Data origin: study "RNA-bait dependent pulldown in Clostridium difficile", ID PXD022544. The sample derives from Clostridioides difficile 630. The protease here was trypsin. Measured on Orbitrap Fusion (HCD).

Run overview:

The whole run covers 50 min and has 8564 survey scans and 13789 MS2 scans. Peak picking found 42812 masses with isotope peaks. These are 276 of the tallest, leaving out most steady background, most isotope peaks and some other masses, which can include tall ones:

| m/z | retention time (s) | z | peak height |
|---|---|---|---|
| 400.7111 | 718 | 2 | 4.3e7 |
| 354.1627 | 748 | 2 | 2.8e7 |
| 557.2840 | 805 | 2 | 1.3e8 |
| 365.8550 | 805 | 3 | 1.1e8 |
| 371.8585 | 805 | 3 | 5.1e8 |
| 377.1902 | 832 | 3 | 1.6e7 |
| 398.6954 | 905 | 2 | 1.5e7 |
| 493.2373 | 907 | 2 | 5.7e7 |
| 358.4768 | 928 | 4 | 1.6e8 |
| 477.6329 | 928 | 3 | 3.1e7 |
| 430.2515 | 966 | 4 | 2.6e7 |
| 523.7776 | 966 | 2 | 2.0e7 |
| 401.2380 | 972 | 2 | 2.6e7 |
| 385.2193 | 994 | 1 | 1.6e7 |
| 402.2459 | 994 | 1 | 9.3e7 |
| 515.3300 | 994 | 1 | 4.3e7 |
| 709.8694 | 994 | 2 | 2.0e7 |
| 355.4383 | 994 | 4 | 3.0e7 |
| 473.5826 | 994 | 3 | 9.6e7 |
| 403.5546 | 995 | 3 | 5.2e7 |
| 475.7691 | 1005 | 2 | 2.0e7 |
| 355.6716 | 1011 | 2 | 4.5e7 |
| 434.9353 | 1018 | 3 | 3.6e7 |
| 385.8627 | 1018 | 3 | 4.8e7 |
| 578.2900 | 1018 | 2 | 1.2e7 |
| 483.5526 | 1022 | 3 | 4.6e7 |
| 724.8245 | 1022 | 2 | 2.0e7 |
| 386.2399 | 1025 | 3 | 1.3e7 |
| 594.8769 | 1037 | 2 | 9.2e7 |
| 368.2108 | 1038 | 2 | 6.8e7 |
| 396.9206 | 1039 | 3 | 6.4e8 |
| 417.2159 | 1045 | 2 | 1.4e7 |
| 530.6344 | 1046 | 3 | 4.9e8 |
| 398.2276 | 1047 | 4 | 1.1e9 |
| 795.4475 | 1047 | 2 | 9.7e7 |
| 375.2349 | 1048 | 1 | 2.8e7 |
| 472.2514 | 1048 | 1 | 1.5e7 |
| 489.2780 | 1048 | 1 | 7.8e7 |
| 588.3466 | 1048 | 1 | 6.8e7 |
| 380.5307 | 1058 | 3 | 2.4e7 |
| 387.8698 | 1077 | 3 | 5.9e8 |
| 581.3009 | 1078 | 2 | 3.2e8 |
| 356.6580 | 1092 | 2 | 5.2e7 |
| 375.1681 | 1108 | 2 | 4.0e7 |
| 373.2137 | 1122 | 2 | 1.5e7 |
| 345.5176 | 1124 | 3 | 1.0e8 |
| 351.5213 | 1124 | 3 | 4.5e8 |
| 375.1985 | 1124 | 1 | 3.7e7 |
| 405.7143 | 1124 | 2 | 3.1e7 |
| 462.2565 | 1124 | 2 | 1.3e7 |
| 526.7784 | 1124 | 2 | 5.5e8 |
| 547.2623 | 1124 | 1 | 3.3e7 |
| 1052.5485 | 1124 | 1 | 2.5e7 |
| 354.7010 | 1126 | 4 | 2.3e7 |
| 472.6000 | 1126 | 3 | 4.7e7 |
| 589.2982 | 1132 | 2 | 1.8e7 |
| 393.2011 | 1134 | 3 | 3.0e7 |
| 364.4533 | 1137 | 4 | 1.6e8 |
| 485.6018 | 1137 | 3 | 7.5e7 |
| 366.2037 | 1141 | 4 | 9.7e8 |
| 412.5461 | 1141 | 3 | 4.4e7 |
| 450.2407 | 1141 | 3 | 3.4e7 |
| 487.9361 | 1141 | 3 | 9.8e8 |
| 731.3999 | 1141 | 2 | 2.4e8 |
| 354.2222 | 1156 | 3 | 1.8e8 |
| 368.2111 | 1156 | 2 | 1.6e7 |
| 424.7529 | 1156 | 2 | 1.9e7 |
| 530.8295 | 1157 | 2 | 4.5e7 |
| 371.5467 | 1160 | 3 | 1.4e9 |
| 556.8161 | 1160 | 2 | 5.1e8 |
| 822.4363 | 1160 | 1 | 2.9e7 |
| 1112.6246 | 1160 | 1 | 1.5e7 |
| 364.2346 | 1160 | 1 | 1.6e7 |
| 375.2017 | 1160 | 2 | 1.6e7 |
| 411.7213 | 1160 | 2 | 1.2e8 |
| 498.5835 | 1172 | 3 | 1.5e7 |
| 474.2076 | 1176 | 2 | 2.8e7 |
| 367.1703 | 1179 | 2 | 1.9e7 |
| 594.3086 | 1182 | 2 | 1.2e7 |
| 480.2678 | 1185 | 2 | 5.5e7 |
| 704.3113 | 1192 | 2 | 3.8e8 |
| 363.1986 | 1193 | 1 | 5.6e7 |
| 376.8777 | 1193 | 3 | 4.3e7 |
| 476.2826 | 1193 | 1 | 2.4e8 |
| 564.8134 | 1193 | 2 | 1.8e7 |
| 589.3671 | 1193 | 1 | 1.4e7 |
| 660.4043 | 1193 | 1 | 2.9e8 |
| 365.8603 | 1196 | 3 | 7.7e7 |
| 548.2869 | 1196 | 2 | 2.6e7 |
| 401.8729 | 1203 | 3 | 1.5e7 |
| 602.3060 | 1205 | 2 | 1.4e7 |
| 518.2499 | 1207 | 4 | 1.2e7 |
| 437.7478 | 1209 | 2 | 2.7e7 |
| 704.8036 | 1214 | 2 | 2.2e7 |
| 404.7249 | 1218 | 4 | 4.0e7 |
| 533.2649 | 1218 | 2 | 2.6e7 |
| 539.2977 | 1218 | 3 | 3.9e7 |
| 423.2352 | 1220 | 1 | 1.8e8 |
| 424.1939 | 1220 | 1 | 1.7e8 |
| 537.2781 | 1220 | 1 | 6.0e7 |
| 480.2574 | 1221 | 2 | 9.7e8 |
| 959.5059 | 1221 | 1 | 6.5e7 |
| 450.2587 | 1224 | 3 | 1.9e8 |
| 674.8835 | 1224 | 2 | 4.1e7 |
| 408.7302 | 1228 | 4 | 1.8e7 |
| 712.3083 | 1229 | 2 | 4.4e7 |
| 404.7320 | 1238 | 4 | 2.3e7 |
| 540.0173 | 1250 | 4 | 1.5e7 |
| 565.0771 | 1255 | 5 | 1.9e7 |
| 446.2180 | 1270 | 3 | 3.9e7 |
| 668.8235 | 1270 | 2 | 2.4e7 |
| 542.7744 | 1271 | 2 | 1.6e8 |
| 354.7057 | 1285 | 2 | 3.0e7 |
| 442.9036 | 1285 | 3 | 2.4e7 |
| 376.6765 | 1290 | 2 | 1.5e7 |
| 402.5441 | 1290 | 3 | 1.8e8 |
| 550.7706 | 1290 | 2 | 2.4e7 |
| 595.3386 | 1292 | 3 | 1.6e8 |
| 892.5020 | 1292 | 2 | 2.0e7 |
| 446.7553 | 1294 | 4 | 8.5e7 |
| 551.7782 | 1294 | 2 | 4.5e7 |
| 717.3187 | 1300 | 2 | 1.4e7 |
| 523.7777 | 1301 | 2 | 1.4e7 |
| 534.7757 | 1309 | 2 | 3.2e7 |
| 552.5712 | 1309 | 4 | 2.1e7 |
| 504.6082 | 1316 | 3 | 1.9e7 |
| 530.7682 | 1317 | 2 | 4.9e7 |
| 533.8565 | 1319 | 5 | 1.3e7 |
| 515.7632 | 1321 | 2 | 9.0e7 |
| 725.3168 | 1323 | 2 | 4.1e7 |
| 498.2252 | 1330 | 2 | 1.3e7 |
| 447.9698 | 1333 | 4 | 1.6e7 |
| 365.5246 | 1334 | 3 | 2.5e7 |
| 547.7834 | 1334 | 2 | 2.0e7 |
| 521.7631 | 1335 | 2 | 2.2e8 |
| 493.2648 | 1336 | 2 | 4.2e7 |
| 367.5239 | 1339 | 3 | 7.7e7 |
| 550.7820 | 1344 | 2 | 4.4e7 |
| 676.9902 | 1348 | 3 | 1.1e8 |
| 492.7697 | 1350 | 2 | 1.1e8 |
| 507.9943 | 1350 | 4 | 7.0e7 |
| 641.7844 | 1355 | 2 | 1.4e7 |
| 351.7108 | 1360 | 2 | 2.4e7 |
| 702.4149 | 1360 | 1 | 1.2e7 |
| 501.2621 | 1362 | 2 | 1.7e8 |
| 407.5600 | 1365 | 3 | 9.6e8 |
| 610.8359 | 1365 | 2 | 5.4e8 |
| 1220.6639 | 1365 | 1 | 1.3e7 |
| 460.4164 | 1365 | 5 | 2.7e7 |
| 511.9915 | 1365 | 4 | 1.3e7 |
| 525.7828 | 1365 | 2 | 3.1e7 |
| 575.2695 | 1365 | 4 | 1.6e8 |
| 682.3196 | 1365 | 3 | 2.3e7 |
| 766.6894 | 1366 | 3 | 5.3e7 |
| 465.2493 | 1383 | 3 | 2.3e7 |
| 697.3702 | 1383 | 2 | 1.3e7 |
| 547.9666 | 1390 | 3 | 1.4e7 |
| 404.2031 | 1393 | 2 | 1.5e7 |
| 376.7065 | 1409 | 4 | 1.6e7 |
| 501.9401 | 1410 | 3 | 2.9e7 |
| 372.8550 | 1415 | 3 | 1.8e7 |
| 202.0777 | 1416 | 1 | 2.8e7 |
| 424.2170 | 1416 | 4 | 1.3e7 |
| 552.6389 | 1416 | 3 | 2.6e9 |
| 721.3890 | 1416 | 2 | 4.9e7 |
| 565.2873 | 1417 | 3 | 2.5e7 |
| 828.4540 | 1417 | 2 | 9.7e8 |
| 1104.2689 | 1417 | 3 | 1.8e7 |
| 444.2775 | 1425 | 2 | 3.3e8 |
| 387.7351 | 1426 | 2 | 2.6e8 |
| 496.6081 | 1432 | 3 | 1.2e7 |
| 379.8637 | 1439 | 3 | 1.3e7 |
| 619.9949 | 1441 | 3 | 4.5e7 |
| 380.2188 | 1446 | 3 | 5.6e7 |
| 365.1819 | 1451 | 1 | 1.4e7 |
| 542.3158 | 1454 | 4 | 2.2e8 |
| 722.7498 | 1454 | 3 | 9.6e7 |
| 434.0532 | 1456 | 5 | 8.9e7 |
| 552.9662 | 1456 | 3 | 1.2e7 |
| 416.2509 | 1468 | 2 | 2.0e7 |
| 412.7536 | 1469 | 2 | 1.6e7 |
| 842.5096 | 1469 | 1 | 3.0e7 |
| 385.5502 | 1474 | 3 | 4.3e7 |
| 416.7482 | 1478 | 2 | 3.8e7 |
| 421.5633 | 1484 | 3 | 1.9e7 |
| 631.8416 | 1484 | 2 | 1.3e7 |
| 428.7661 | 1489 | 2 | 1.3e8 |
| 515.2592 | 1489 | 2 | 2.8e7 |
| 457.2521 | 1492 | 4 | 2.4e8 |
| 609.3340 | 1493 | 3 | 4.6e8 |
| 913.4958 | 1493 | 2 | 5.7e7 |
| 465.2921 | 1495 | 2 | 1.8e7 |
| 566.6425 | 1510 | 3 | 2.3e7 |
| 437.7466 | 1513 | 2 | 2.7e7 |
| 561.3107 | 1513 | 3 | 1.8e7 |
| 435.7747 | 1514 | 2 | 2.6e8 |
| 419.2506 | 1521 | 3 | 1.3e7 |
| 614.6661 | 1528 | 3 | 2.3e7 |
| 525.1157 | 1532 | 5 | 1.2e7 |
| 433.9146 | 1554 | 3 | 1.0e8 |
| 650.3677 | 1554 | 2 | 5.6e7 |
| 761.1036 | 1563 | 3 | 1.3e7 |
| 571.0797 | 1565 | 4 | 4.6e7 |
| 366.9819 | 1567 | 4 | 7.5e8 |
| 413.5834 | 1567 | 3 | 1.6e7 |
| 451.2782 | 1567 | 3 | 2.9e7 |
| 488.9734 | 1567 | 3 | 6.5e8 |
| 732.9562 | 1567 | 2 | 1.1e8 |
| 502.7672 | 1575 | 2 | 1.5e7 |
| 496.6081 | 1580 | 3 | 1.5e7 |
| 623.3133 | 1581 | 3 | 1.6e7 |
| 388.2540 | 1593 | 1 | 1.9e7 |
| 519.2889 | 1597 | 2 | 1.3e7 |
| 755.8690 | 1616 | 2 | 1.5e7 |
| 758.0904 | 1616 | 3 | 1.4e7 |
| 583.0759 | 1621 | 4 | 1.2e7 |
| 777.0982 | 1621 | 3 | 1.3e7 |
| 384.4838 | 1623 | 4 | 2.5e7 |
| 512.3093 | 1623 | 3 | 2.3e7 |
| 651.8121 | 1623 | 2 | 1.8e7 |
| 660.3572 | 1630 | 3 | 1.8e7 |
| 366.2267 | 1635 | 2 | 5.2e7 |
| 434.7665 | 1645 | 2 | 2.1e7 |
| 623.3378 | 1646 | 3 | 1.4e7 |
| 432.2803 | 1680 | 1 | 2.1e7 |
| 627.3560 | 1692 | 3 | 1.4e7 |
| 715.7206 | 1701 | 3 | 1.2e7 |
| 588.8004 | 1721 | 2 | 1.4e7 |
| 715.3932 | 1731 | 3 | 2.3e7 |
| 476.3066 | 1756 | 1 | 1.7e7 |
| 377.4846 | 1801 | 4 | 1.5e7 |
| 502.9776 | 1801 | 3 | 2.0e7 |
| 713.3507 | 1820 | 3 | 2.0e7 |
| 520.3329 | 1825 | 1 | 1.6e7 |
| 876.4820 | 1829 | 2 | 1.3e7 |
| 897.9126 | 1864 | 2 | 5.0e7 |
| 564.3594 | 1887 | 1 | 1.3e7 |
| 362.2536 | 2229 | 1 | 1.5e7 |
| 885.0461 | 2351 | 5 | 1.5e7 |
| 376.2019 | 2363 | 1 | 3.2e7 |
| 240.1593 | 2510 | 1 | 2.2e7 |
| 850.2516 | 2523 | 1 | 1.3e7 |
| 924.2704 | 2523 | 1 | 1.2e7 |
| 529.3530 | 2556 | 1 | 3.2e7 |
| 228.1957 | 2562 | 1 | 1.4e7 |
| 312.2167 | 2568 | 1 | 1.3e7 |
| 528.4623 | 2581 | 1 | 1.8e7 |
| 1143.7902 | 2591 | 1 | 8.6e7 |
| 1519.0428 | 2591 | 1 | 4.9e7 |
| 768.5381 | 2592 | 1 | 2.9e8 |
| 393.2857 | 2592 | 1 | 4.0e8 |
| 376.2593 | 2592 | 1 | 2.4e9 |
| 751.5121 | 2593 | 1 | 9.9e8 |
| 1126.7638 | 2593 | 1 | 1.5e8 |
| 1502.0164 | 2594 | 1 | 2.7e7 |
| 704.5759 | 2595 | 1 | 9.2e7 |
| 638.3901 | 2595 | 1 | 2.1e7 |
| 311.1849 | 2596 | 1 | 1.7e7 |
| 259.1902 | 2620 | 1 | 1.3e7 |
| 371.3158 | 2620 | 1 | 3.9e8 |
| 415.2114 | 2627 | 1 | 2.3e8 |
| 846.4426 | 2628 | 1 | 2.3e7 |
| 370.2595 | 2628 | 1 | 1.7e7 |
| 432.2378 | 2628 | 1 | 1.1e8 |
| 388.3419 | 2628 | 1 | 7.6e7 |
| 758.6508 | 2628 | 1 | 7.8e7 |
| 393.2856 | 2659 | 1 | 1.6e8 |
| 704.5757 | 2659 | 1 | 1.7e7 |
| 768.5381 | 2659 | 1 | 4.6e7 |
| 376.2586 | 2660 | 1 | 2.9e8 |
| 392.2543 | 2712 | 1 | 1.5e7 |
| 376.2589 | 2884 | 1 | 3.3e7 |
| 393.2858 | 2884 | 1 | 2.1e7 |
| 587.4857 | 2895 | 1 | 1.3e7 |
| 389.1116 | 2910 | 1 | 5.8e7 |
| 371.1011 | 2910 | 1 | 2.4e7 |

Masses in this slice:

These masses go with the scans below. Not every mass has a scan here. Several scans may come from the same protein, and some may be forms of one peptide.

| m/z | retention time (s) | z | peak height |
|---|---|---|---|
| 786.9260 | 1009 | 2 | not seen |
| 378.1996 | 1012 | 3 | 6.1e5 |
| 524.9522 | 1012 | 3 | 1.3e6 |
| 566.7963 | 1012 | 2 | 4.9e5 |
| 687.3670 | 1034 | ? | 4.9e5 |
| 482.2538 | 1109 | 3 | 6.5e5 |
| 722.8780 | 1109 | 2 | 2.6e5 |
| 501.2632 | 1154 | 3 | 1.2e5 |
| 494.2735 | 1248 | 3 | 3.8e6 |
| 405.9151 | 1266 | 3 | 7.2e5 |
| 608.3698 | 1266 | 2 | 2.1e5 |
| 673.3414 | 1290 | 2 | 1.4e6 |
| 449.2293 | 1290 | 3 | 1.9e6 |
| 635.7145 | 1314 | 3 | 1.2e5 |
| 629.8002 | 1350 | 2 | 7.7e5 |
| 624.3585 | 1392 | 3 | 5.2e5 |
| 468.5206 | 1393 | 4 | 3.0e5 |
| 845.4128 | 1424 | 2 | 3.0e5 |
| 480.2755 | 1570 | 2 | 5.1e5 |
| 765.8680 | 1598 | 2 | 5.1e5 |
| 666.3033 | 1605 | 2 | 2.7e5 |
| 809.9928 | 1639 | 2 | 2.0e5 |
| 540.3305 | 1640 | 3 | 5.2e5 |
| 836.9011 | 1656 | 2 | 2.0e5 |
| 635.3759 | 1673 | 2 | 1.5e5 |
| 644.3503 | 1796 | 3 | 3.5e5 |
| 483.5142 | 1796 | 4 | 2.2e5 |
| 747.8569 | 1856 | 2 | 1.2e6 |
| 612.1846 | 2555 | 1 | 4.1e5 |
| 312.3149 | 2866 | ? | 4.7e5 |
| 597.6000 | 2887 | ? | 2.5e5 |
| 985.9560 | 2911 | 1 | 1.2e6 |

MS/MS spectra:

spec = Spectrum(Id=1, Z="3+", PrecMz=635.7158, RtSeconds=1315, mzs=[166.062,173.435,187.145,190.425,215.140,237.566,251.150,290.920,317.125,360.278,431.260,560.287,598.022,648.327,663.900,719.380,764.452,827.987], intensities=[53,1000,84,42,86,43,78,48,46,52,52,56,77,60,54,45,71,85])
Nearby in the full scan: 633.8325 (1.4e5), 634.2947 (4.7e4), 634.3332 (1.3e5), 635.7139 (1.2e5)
Peaks accounted for:
y7: 719.380
y15(2+): 827.987
y16(3+) +H: 598.022
b2 +IH: 251.150
b6: 764.452
b7(2+) +P: 431.260
b12-18(2+): 663.900
Top candidate: IHKTRQPILVGTVSVEK
Estimated probability: 65%
Lower-ranked matches: none of these (prob. 35%)
From: Protein translocase subunit SecA 2 (secA2, Q183M9), if the peptide is right

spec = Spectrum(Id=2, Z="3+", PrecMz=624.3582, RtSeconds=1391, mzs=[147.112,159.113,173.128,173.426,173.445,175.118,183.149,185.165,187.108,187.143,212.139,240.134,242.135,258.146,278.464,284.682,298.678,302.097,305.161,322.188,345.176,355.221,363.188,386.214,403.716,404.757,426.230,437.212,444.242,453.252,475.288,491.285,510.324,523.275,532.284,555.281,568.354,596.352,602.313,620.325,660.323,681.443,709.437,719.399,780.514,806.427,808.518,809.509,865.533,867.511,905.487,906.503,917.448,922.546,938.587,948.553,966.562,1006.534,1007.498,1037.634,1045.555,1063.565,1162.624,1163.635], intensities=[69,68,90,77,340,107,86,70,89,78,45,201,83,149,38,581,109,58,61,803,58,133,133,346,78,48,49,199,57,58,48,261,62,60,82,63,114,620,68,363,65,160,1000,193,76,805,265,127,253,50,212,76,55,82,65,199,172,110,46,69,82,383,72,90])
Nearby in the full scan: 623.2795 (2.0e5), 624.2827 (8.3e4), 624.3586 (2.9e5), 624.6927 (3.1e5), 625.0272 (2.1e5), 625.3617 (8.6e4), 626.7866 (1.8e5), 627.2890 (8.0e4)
Peaks accounted for:
y1 +K: 147.112
y3 +SE: 363.188
y4 +K: 491.285
y5 +E: 620.325
y6 +V: 719.399
y7 +S: 806.427
y7(2+): 403.716
y8 +V: 905.487
y8(2+): 453.252
y9 +T: 1006.534
y10 +G: 1063.565
y10(2+): 532.284
y11 +V: 1162.624
b3 +TRQ: 386.214
b4(2+) +P: 242.135
b5 +I: 596.352
b5(2+): 298.678
b6 +L: 709.437
b6(2+): 355.221
b7 +V: 808.518
b7(2+): 404.757
b8 +G: 865.533
b9 +T: 966.562
y2-18: 258.146
y3-18: 345.176
y5-18: 602.313
y8-18(2+): 444.242
y10-18: 1045.555
y10-18(2+): 523.275
b9-18: 948.553
a5: 568.354
a6: 681.443
a7: 780.514
internal VS-28: 159.113
internal VS: 187.108
y11 M+1: 1163.635
Top candidate: TRQPILVGTVSVEKSEK
Estimated probability: 99%
From: Protein translocase subunit SecA 2 (secA2, Q183M9)

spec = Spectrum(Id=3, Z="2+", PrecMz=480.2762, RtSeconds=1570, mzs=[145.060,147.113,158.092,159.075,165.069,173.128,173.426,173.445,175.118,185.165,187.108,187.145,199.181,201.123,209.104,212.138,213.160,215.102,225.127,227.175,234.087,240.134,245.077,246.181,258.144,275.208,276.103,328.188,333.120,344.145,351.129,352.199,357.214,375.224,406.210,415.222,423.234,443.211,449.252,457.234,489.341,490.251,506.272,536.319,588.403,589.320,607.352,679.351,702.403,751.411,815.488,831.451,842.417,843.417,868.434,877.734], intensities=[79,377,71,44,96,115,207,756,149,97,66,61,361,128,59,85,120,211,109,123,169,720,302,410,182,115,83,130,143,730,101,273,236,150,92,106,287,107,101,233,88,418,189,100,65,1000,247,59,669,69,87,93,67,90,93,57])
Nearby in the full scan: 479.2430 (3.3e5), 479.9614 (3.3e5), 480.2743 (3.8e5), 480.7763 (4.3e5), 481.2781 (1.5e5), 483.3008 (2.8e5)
Peaks accounted for:
y1 +K: 147.113
y2 +V: 246.181
y3 +E: 375.224
y4 +D: 490.251
y5 +V: 589.320
y6 +I: 702.403
y7 +L: 815.488
b2 +GS: 145.060
b3 +L: 258.144
y3-18: 357.214
b3-18: 240.134
internal IVD: 328.188
internal VDE: 344.145
internal VDEV: 443.211
Top candidate: GSLIVDEVK
Estimated probability: 99%
From: (R)-2-hydroxyisocaproyl-CoA dehydratase beta subunit (hadC, Q5U923)

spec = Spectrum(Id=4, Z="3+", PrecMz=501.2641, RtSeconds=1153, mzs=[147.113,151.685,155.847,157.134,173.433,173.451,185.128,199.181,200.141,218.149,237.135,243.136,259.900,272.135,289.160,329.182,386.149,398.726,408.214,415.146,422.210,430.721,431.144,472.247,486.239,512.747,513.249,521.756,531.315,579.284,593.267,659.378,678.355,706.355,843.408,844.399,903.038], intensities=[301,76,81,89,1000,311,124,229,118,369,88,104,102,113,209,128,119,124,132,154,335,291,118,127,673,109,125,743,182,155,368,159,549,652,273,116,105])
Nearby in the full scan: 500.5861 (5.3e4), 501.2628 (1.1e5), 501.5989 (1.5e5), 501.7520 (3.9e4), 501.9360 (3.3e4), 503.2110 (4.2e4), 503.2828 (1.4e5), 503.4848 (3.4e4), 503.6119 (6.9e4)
Peaks accounted for: nothing assigned
Top candidate: none found

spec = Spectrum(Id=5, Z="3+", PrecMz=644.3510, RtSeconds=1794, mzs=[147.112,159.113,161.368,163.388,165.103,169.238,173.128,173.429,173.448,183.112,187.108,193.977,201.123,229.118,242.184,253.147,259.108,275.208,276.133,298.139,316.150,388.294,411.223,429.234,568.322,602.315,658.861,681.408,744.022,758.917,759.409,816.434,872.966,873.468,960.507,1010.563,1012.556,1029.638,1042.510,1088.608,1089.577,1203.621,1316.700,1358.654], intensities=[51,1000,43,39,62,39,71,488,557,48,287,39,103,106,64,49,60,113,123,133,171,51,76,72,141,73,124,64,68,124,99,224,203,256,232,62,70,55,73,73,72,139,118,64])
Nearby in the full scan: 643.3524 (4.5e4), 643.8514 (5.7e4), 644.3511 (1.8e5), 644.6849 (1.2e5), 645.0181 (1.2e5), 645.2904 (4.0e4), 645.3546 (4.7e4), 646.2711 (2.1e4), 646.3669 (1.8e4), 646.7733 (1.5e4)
Peaks accounted for:
y1 +K: 147.112
y2 +K: 275.208
y3 +I: 388.294
y8: 960.507
y9 +K: 1088.608
y10 +D: 1203.621
y10(2+): 602.315
y11 +L: 1316.700
y11(2+): 658.861
y13(2+) +SI: 758.917
y14(2+) +D: 816.434
y15(2+) +I: 872.966
b2 +SV: 187.108
a2: 159.113
internal SI-28: 173.128
internal SI-18: 183.112
internal SI: 201.123
internal ID: 229.118
internal IK: 242.184
internal IDS-18: 298.139
internal IDS: 316.150
internal IDSI: 429.234
y15(2+) M+1: 873.468
Top candidate: SVIDSILDKADEQEIKK
Estimated probability: 99%
From: Protein translocase subunit SecA 2 (secA2, Q183M9)

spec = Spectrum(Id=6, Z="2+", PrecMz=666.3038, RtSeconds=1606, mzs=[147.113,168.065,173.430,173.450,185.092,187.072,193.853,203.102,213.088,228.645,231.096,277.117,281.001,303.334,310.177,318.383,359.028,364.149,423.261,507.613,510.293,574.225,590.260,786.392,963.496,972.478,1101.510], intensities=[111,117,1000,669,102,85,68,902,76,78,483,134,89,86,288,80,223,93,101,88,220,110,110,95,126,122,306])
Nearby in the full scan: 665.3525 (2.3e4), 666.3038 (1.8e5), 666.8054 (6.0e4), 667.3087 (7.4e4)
Peaks accounted for:
y1 +K: 147.113
y2 +Y: 310.177
y3 +I: 423.261
y4 +S: 510.293
y9: 1101.510
b2 +TE: 231.096
b2-18: 213.088
a2: 203.102
internal EG: 187.072
internal EF: 277.117
internal FES: 364.149
Top candidate: TEEGEFESIYK
Estimated probability: 99%
From: Protein translocase subunit SecA 2 (secA2, Q183M9)

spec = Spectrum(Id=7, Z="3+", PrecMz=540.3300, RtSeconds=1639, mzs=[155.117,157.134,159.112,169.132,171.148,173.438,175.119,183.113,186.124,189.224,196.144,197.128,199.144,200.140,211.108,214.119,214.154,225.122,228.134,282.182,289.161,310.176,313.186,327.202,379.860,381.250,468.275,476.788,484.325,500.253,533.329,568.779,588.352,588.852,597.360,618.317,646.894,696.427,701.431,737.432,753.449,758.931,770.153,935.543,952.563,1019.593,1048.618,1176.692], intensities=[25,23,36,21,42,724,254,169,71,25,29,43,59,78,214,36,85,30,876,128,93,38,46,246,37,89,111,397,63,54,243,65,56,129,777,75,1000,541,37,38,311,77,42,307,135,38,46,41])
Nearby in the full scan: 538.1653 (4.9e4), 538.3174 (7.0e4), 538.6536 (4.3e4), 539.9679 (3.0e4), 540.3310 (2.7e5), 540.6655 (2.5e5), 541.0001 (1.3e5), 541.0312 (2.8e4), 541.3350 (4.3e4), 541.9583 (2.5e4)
Peaks accounted for:
y1 +R: 175.119
y4 +PVI: 484.325
y8: 952.563
y8(2+): 476.788
y9(2+) +I: 533.329
y10(2+) +Q: 597.360
y11(2+) +V: 646.894
y12(2+) +V: 696.427
y13(2+) +N: 753.449
b2 +LN: 228.134
b3 +V: 327.202
y8-17: 935.543
y8-17(2+): 468.275
y9-17: 1048.618
y10-17: 1176.692
y10-18(2+): 588.352
y10-17(2+): 588.852
b2-17: 211.108
b3-17: 310.176
a2: 200.140
internal PV-28: 169.132
internal VV-28: 171.148
internal NV-28: 186.124
internal PV: 197.128
internal VV: 199.144
internal NV: 214.119
internal NVV: 313.186
Top candidate: LNVVQIPTNRPVIR
Estimated probability: 99%
From: Protein translocase subunit SecA 2 (secA2, Q183M9)

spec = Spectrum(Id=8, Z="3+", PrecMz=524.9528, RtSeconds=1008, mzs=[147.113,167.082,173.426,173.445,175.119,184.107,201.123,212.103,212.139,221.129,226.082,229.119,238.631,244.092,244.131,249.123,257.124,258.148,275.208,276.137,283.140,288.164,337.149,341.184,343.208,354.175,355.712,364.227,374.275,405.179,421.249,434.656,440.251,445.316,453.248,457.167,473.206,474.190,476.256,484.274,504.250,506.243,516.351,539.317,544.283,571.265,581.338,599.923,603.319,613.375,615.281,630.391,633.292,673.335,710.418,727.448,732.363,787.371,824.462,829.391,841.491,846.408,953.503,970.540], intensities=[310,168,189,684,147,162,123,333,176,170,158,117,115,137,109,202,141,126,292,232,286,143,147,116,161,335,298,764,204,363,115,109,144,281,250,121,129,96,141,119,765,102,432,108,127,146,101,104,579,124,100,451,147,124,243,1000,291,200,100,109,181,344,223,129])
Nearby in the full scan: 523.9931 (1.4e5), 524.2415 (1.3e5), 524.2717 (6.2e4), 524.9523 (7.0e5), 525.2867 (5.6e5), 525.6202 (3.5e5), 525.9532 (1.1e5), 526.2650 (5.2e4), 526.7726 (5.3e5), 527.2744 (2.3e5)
Peaks accounted for:
y1 +K: 147.113
y2 +K: 275.208
y3 +V: 374.275
y4 +A: 445.316
y5 +A: 516.351
y6 +N: 630.391
y7 +P: 727.448
y7(2+): 364.227
y8 +N: 841.491
y8(2+): 421.249
y9 +E: 970.540
b2 +M[+15.9949]K: 276.137
b3 +E: 405.179
b4 +V: 504.250
b5 +V: 603.319
b6 +E: 732.363
b7 +N: 846.408
y6-17: 613.375
y7-17: 710.418
y7-17(2+): 355.712
y8-17: 824.462
y9-17: 953.503
b2-64: 212.139
b3-64: 341.184
b4-64: 440.251
b5-64: 539.317
b7-17: 829.391
a4: 476.256
internal NP-28: 184.107
internal EV-28: 201.123
internal NP: 212.103
internal EN-18: 226.082
internal EV: 229.119
internal EN: 244.092
internal NAA: 257.124
internal PNA: 283.140
internal PNAA: 354.175
internal PNAAV: 453.248
internal PNAAVK: 581.338
Top candidate: M[+15.9949]KEVVENPNAAVKK
Estimated probability: 99%
From: (R)-2-hydroxyisocaproyl-CoA dehydratase beta subunit (hadC, Q5U923)

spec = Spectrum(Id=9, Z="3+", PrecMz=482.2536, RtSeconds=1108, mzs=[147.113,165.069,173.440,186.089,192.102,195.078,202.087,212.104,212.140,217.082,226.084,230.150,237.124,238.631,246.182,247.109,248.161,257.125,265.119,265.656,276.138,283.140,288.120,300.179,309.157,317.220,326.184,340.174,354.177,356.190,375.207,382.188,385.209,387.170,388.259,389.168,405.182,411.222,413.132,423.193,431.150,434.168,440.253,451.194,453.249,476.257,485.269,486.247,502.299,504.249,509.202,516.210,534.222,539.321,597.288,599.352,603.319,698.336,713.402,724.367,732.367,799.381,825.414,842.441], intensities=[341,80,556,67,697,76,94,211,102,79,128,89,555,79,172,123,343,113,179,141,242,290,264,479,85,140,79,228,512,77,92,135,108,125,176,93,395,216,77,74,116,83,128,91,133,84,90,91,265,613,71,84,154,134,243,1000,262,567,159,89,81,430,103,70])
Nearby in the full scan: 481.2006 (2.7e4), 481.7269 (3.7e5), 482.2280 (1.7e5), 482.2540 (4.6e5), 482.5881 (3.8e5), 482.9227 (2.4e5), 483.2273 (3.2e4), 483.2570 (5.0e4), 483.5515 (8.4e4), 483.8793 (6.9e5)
Compared with scan 8, this peptide measures about 128.10 Da lighter. Shared peaks include scan 8's b2, b3, b4, b5, b6 and y1. Moved by the same mass: that scan's y3 to 246.182 (y2 here), y4 to 317.220 (y3 here), y5 to 388.259 (y4 here), y6 to 502.299 (y5 here), y7 to 599.352 (y6 here).
Peaks accounted for:
y1 +K: 147.113
y2 +V: 246.182
y3 +A: 317.220
y4 +A: 388.259
y5 +N: 502.299
y6 +P: 599.352
y6(2+): 300.179
y7 +N: 713.402
y8 +E: 842.441
b2 +M[+15.9949]K: 276.138
b3 +E: 405.182
b4 +V: 504.249
b5 +V: 603.319
b6 +E: 732.367
y5-17: 485.269
y8-17: 825.414
b2-64: 212.140
b3-18: 387.170
b4-64: 440.253
b4-18: 486.247
b5-64: 539.321
p-18(3+): 476.257
internal NAA: 257.125
internal PNA: 283.140
internal PNAA: 354.177
internal PNAAV: 453.249
Top candidate: M[+15.9949]KEVVENPNAAVK
Estimated probability: 99%
From: (R)-2-hydroxyisocaproyl-CoA dehydratase beta subunit (hadC, Q5U923)

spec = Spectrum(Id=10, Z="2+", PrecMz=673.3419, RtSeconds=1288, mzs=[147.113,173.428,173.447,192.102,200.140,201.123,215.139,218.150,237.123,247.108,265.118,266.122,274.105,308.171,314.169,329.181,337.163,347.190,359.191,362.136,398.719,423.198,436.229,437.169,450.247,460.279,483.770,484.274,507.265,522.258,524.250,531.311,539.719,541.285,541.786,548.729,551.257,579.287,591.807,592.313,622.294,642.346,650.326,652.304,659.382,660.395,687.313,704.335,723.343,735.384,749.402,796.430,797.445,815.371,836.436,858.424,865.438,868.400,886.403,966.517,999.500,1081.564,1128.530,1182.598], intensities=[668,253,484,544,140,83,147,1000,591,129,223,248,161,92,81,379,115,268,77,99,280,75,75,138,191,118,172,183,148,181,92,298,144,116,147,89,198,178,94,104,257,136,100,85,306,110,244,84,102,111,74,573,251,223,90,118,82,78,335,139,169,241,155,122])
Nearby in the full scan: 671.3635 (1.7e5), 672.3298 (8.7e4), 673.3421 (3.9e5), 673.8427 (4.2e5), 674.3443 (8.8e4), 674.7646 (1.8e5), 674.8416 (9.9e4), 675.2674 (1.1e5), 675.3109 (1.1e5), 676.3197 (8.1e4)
Peaks accounted for:
y1 +K: 147.113
y2 +A: 218.150
y3 +E: 347.190
y4 +I: 460.279
y5 +A: 531.311
y6 +Q: 659.382
y7 +H: 796.430
y7(2+): 398.719
y9(2+) +GL: 483.770
y10 +D: 1081.564
y10(2+): 541.285
y11 +T: 1182.598
y11(2+): 591.807
b2 +YT: 265.118
b4 +DG: 437.169
b6 +LH: 687.313
b7 +Q: 815.371
b8 +A: 886.403
b9 +I: 999.500
b10 +E: 1128.530
y2-18: 200.140
y2-17: 201.123
y3-18: 329.181
y6-17: 642.346
b2-18: 247.108
b3-18: 362.136
b8-18: 868.400
a2: 237.123
internal HQ: 266.122
internal TDG: 274.105
internal GLH: 308.171
internal AIE: 314.169
internal HQA: 337.163
internal DGLH: 423.198
internal GLHQ: 436.229
internal LHQA: 450.247
y9(2+) M+1: 484.274
y10(2+) M+1: 541.786
y11(2+) M+1: 592.313
Top candidate: YTDGLHQAIEAK
Estimated probability: 99%
From: Protein translocase subunit SecA 2 (secA2, Q183M9)

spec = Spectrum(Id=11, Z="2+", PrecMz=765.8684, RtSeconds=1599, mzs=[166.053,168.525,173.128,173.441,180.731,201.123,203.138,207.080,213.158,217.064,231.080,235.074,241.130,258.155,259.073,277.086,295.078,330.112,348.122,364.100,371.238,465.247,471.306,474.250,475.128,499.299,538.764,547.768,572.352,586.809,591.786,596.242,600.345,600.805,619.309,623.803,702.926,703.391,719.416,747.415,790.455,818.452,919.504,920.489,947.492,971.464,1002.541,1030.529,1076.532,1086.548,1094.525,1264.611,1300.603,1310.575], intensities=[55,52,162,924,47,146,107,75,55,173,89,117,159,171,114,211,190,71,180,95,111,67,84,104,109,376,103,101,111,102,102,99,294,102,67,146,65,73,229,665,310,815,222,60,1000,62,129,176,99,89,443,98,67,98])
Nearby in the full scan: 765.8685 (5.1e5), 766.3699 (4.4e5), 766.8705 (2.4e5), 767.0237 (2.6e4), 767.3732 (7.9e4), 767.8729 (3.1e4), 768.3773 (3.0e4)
Peaks accounted for:
y2 +LA: 203.138
b2 +TR: 258.155
b3 +I: 371.238
b4 +Q: 499.299
b5 +T: 600.345
b6 +F: 747.415
b7 +A: 818.452
b8 +E: 947.492
b8(2+): 474.250
b9 +M[+15.9949]: 1094.525
b9(2+): 547.768
b2-17: 241.130
b8-18(2+): 465.247
b9-64: 1030.529
b9-18(2+): 538.764
b11-18: 1310.575
a5: 572.352
a6: 719.416
a7: 790.455
internal SL-28: 173.128
internal SL: 201.123
internal M[+15.9949]S-28: 207.080
internal M[+15.9949]S-18: 217.064
internal M[+15.9949]S: 235.074
internal EM[+15.9949]-18: 259.073
internal EM[+15.9949]: 277.086
internal M[+15.9949]M[+15.9949]: 295.078
internal AEM[+15.9949]-18: 330.112
internal AEM[+15.9949]: 348.122
Top candidate: TRIQTFAEM[+15.9949]M[+15.9949]SLA
Estimated probability: 99%
From: (R)-2-hydroxyisocaproyl-CoA dehydratase beta subunit (hadC, Q5U923)

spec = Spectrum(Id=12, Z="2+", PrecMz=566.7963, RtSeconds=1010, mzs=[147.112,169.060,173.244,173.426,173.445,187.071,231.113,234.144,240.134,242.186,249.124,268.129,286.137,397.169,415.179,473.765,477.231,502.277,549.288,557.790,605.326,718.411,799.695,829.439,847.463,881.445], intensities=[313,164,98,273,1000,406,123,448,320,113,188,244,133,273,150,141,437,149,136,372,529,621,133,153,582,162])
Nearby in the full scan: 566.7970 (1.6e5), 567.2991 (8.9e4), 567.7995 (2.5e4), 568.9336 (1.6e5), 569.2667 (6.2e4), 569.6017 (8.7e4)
Peaks accounted for:
y1 +K: 147.112
y2 +S: 234.144
y4 +NE: 477.231
y5 +K: 605.326
y6 +I: 718.411
y7 +E: 847.463
y8(2+) +V: 473.765
y9(2+) +G: 502.277
b2 +EG: 187.071
b3 +V: 286.137
b4 +E: 415.179
y7-18: 829.439
b2-18: 169.060
b3-18: 268.129
b4-18: 397.169
b8-18: 881.445
p-18(2+): 557.790
internal IK: 242.186
Top candidate: EGVEIKNESK
Estimated probability: 99%
From: Protein translocase subunit SecA 2 (secA2, Q183M9)

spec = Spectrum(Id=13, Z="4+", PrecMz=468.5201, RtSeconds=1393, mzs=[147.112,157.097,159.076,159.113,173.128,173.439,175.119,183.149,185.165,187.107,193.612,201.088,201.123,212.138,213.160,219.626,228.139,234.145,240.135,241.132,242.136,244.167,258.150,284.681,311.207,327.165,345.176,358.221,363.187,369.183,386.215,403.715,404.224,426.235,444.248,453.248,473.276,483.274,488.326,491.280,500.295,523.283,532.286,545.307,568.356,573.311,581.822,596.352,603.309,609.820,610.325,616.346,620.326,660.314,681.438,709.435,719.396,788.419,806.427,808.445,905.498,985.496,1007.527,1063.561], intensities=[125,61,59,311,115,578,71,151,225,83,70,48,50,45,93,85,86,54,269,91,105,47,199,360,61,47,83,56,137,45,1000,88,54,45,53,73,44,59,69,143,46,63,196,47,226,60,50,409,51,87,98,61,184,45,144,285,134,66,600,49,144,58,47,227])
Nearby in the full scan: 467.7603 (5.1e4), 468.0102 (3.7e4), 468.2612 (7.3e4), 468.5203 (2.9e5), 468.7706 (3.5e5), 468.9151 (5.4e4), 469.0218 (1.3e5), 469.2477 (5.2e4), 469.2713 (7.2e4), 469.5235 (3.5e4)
The same neutral mass as scan 2, in a different charge state and at about the same time. The peaks in common include scan 2's y5, y6, y7, y7(2+), y8, y8(2+), y10 and y10(2+).
Peaks accounted for:
y1 +K: 147.112
y3 +SE: 363.187
y4 +K: 491.280
y5 +E: 620.326
y6 +V: 719.396
y7 +S: 806.427
y7(2+): 403.715
y8 +V: 905.498
y8(2+): 453.248
y10 +GT: 1063.561
y10(2+): 532.286
y11(2+) +V: 581.822
b3 +TRQ: 386.215
b3(2+): 193.612
b4 +P: 483.274
b4(2+): 242.136
b5 +I: 596.352
b6 +L: 709.435
y3-18: 345.176
y4-18: 473.276
y5-17: 603.309
y7-18: 788.419
y8-18(2+): 444.248
y10-18(2+): 523.283
y11-17(2+): 573.311
b2-17: 241.132
b3-17: 369.183
a3: 358.221
a5: 568.356
a6: 681.438
internal VG: 157.097
internal GT: 159.076
internal VS-28: 159.113
internal TV-28: 173.128
internal LV-28: 185.165
internal VS: 187.107
internal TV: 201.123
internal LV: 213.160
Top candidate: TRQPILVGTVSVEKSEK
Estimated probability: 99%
From: Protein translocase subunit SecA 2 (secA2, Q183M9)

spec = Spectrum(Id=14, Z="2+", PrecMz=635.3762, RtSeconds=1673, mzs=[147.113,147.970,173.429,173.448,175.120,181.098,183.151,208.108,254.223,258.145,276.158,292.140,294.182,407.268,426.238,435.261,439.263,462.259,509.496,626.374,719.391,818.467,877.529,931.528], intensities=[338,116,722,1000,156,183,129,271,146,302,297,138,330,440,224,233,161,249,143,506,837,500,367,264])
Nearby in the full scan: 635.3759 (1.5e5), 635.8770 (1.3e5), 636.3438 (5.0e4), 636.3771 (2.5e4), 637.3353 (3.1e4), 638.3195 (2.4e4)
Peaks accounted for:
y1 +K: 147.113
y2 +E: 276.158
y4 +SV: 462.259
y7 +GTV: 719.391
y8 +V: 818.467
y2-18: 258.145
b2-18: 208.108
b4-17: 435.261
b9-18: 877.529
p-18(2+): 626.374
Top candidate: QPILVGTVSVEK
Estimated probability: 99%
From: Protein translocase subunit SecA 2 (secA2, Q183M9)

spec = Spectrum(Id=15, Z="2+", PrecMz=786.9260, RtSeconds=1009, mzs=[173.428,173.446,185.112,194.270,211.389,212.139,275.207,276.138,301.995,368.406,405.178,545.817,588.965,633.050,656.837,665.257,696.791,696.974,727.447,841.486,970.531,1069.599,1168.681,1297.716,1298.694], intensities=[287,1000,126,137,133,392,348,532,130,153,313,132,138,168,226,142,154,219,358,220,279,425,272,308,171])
Same neutral mass as scan 8, in a different charge state and at about the same time. Recurring here: that scan's b2, b3, y2, y7, y8 and y9.
Peaks accounted for:
y2 +KK: 275.207
y7: 727.447
y8 +N: 841.486
y9 +E: 970.531
y10 +V: 1069.599
y11 +V: 1168.681
y12 +E: 1297.716
b2 +M[+15.9949]K: 276.138
b3 +E: 405.178
b2-64: 212.139
Top candidate: M[+15.9949]KEVVENPNAAVKK
Estimated probability: 99%
From: (R)-2-hydroxyisocaproyl-CoA dehydratase beta subunit (hadC, Q5U923)

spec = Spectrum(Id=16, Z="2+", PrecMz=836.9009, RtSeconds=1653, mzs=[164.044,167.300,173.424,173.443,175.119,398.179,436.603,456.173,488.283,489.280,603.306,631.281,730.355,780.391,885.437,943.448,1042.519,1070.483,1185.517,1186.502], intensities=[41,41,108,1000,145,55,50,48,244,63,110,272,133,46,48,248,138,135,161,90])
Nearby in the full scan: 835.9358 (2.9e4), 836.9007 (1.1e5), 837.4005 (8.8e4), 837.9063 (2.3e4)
Peaks accounted for:
y1 +R: 175.119
y4 +ALE: 488.283
y5 +D: 603.306
y9: 943.448
y10 +V: 1042.519
b5: 631.281
b6 +V: 730.355
b10: 1070.483
b11 +D: 1185.517
b3-17: 398.179
internal PAGDD: 456.173
Top candidate: [-17.0265]-QFRTDVPAGDDALER
Estimated probability: 90%
From: (R)-2-hydroxyisocaproyl-CoA dehydratase beta subunit (hadC, Q5U923)

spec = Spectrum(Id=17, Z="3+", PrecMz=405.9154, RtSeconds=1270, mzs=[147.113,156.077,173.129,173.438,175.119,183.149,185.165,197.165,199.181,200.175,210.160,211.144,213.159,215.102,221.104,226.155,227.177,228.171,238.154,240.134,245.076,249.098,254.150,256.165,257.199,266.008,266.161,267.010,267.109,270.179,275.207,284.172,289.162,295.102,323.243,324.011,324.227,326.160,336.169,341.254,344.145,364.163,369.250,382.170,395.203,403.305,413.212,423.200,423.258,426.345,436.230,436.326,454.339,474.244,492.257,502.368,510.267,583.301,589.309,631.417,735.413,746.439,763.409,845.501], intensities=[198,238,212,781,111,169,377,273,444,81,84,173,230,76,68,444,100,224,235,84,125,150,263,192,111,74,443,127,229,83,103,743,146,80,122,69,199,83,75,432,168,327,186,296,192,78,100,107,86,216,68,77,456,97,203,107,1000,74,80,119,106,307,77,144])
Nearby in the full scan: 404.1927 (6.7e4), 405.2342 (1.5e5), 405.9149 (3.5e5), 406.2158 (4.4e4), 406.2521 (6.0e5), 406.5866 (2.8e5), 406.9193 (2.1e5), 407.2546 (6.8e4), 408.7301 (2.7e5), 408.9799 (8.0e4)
Against scan 3, this peptide measures about 256.19 Da heavier. Shared peaks include that scan's y1. Shifted by that mass: that scan's y2 to 502.368 (y4 here), y3 to 631.417 (y5 here), y4 to 746.439 (y6 here), y5 to 845.501 (y7 here).
Peaks accounted for:
y1 +K: 147.113
y2 +K: 275.207
y3 +K: 403.305
y4 +V: 502.368
y5 +E: 631.417
y6 +D: 746.439
y7 +V: 845.501
y7(2+): 423.258
y2-18: 257.199
b3-18: 240.134
Top candidate: GSLIVDEVKKK
Estimated probability: 90%
From: (R)-2-hydroxyisocaproyl-CoA dehydratase beta subunit (hadC, Q5U923)

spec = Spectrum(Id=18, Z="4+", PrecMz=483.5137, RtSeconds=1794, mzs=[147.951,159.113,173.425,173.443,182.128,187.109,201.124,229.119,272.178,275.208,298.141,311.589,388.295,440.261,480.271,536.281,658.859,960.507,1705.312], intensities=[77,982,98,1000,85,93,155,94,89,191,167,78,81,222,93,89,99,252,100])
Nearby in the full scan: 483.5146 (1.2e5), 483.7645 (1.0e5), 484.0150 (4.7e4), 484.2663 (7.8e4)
The same neutral mass as scan 5, in a different charge state and at about the same time. Shared peaks include that scan's b2, y2, y3, y8 and y11(2+).
Peaks accounted for:
y2 +KK: 275.208
y3 +I: 388.295
y8: 960.507
y11(2+) +LDK: 658.859
b2 +SV: 187.109
a2: 159.113
internal SI: 201.124
internal ID: 229.119
Top candidate: SVIDSILDKADEQEIKK
Estimated probability: 90%
From: Protein translocase subunit SecA 2 (secA2, Q183M9)

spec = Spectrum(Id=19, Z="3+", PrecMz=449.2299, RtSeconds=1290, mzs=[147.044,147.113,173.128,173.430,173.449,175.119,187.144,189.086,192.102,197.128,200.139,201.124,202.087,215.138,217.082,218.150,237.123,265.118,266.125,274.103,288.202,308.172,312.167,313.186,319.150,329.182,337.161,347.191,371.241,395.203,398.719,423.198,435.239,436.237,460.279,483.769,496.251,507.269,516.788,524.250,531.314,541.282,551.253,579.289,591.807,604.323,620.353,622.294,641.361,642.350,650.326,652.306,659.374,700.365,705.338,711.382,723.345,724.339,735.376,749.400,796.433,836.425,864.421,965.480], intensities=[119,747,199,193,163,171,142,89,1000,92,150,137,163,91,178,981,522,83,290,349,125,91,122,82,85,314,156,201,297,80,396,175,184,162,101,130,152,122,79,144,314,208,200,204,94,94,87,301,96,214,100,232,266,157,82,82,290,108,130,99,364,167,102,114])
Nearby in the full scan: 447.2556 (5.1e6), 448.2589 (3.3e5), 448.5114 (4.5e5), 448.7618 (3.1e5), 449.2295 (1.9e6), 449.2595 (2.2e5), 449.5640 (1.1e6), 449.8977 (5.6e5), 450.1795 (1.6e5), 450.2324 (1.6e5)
The same neutral mass as scan 10, at another charge and at about the same time. Shared peaks include scan 10's y4, y5, y6, y7, y7(2+), y9(2+), y10(2+) and y11(2+).
Peaks accounted for:
y1 +K: 147.113
y2 +A: 218.150
y3 +E: 347.191
y4 +I: 460.279
y5 +A: 531.314
y6 +Q: 659.374
y7 +H: 796.433
y7(2+): 398.719
y9(2+) +GL: 483.769
y10(2+) +D: 541.282
y11(2+) +T: 591.807
b2 +YT: 265.118
y2-18: 200.139
y2-17: 201.124
y3-18: 329.182
y6-18: 641.361
y6-17: 642.350
a2: 237.123
internal TDG: 274.103
internal GLH: 308.172
internal QAI: 313.186
internal HQA: 337.161
internal DGLH: 423.198
Top candidate: YTDGLHQAIEAK
Estimated probability: 98%
From: Protein translocase subunit SecA 2 (secA2, Q183M9)

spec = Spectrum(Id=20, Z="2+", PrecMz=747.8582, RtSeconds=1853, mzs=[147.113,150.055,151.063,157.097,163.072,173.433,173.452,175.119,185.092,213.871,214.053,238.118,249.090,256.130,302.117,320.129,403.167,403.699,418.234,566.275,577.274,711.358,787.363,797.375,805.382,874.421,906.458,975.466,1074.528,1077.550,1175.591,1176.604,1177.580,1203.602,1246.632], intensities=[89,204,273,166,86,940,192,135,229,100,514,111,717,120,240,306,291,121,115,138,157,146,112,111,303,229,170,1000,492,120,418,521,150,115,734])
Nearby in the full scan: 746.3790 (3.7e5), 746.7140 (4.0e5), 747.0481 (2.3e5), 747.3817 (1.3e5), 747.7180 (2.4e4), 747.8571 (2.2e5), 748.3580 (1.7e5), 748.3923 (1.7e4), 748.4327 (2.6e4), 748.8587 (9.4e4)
Peaks accounted for:
y1 +R: 175.119
y5: 711.358
y6 +Y: 874.421
y7 +T: 975.466
y8 +V: 1074.528
y9 +T: 1175.591
y10 +A: 1246.632
b2 +TM[+15.9949]: 249.090
b3 +A: 320.129
y4-17: 566.275
b2-64: 185.092
b3-64: 256.130
b3-18: 302.117
b4-18: 403.167
y9 M+1: 1176.604
Top candidate: TM[+15.9949]ATVTYQNFFR
Estimated probability: 99%
From: Protein translocase subunit SecA 2 (secA2, Q183M9)

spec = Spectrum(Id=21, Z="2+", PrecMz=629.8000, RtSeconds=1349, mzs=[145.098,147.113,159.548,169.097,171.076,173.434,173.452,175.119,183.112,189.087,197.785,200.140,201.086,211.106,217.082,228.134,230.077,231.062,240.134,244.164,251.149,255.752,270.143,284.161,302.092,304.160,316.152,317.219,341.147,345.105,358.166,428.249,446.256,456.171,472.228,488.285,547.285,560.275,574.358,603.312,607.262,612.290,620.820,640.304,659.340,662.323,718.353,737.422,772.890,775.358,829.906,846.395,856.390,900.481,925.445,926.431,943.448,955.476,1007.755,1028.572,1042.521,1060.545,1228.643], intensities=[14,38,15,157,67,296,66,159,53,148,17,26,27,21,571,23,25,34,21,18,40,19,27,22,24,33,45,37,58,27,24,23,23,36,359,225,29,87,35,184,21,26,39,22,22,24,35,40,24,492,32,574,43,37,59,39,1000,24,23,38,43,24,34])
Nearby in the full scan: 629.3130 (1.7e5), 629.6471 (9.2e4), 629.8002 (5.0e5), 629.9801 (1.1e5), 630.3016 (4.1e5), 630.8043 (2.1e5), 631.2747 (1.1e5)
Against scan 16, the neutral mass is about 414.20 Da lighter. Recurring here: scan 16's y1, y4, y5, y9 and y10. Shifted by that mass: that scan's b5 to 217.082 (b2 here), b6 to 316.152 (b3 here).
Peaks accounted for:
y1 +R: 175.119
y2 +E: 304.160
y4 +AL: 488.285
y5 +D: 603.312
y7 +GD: 775.358
y8 +A: 846.395
y9 +P: 943.448
y9(2+): 472.228
y10 +V: 1042.521
b2 +TD: 217.082
b3 +V: 316.152
y9-18: 925.445
a2: 189.087
internal PA: 169.097
internal DD: 231.062
internal PAGD: 341.147
internal PAGDD: 456.171
Top candidate: TDVPAGDDALER
Estimated probability: 99%
From: (R)-2-hydroxyisocaproyl-CoA dehydratase beta subunit (hadC, Q5U923)

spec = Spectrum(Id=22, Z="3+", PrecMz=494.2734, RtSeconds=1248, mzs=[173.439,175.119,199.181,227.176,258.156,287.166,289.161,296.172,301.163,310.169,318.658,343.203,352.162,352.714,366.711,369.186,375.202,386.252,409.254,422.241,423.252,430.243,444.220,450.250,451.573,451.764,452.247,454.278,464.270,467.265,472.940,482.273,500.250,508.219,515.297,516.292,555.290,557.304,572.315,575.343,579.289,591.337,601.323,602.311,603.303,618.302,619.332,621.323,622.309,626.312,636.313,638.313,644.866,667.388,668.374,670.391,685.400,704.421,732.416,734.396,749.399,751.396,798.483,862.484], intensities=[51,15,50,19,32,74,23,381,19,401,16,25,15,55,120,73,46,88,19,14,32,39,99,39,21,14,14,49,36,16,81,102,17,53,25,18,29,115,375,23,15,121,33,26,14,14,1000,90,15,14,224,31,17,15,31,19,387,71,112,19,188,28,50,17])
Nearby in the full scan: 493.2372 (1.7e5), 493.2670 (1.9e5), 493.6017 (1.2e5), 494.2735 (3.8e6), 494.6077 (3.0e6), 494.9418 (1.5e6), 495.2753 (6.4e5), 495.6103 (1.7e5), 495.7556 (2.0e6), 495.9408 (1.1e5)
Peaks accounted for: nothing assigned
Top candidate: no confident match

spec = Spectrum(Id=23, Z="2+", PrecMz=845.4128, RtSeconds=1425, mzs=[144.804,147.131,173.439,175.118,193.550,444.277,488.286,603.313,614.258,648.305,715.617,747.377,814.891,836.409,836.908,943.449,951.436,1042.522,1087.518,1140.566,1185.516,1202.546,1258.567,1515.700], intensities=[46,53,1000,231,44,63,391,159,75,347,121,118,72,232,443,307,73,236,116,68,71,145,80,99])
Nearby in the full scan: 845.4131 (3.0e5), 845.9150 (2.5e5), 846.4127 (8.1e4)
Against scan 16, this peptide measures about 17.02 Da heavier. Shared peaks include that scan's y1, y4, y5, y9 and y10. Shifted by that mass: that scan's b5 to 648.305, b6 to 747.377, b10 to 1087.518, b11 to 1202.546.
Peaks accounted for:
y1 +R: 175.118
y4 +ALE: 488.286
y5 +D: 603.313
y9: 943.449
y10 +V: 1042.522
y12 +TD: 1258.567
b5: 648.305
b6 +V: 747.377
b10: 1087.518
b11 +D: 1202.546
b14 +ALE: 1515.700
b11-17: 1185.516
p-18(2+): 836.409
p-17(2+): 836.908
Top candidate: QFRTDVPAGDDALER
Estimated probability: 90%
From: (R)-2-hydroxyisocaproyl-CoA dehydratase beta subunit (hadC, Q5U923)

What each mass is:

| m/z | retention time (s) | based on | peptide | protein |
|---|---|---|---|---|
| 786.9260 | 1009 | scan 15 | M[+15.9949]KEVVENPNAAVKK | hadC |
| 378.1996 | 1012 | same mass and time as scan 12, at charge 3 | EGVEIKNESK | secA2 |
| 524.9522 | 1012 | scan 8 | M[+15.9949]KEVVENPNAAVKK | hadC |
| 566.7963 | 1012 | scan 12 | EGVEIKNESK | secA2 |
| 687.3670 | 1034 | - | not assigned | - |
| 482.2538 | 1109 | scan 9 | M[+15.9949]KEVVENPNAAVK | hadC |
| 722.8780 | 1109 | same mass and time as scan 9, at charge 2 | M[+15.9949]KEVVENPNAAVK | hadC |
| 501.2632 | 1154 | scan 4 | not assigned | - |
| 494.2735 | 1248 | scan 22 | not assigned | - |
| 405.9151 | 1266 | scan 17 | GSLIVDEVKKK | hadC |
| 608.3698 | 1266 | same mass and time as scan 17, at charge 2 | GSLIVDEVKKK | hadC |
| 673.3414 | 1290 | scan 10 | YTDGLHQAIEAK | secA2 |
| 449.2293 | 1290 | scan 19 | YTDGLHQAIEAK | secA2 |
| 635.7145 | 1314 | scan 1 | IHKTRQPILVGTVSVEK (uncertain) | secA2, if the peptide is right |
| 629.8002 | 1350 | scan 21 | TDVPAGDDALER | hadC |
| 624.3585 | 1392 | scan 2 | TRQPILVGTVSVEKSEK | secA2 |
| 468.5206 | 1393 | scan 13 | TRQPILVGTVSVEKSEK | secA2 |
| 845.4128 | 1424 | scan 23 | QFRTDVPAGDDALER | hadC |
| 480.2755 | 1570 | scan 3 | GSLIVDEVK | hadC |
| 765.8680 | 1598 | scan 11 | TRIQTFAEM[+15.9949]M[+15.9949]SLA | hadC |
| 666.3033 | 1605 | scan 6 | TEEGEFESIYK | secA2 |
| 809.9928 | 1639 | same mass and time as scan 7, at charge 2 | LNVVQIPTNRPVIR | secA2 |
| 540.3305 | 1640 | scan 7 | LNVVQIPTNRPVIR | secA2 |
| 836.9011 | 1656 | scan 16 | [-17.0265]-QFRTDVPAGDDALER | hadC |
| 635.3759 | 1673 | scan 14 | QPILVGTVSVEK | secA2 |
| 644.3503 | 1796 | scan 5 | SVIDSILDKADEQEIKK | secA2 |
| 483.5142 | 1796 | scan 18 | SVIDSILDKADEQEIKK | secA2 |
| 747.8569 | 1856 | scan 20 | TM[+15.9949]ATVTYQNFFR | secA2 |
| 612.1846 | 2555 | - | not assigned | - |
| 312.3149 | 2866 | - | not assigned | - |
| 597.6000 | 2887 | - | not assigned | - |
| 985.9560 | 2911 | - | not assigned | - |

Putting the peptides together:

- Scans 2, 5, 6, 7, 10, 12, 13, 14, 18, 19 and 20: 8 peptides of Protein translocase subunit SecA 2 (secA2, Q183M9). These scans cover residues 2-18, 328-361, 375-399 and 427-443 of its 781 residues. Scan 1 may belong here too.
- Scans 3, 8, 9, 11, 15, 16, 17, 21 and 23: 7 peptides of (R)-2-hydroxyisocaproyl-CoA dehydratase beta subunit (hadC, Q5U923). These scans cover residues 8-21, 266-280, 302-312 and 363-375 of its 375 residues.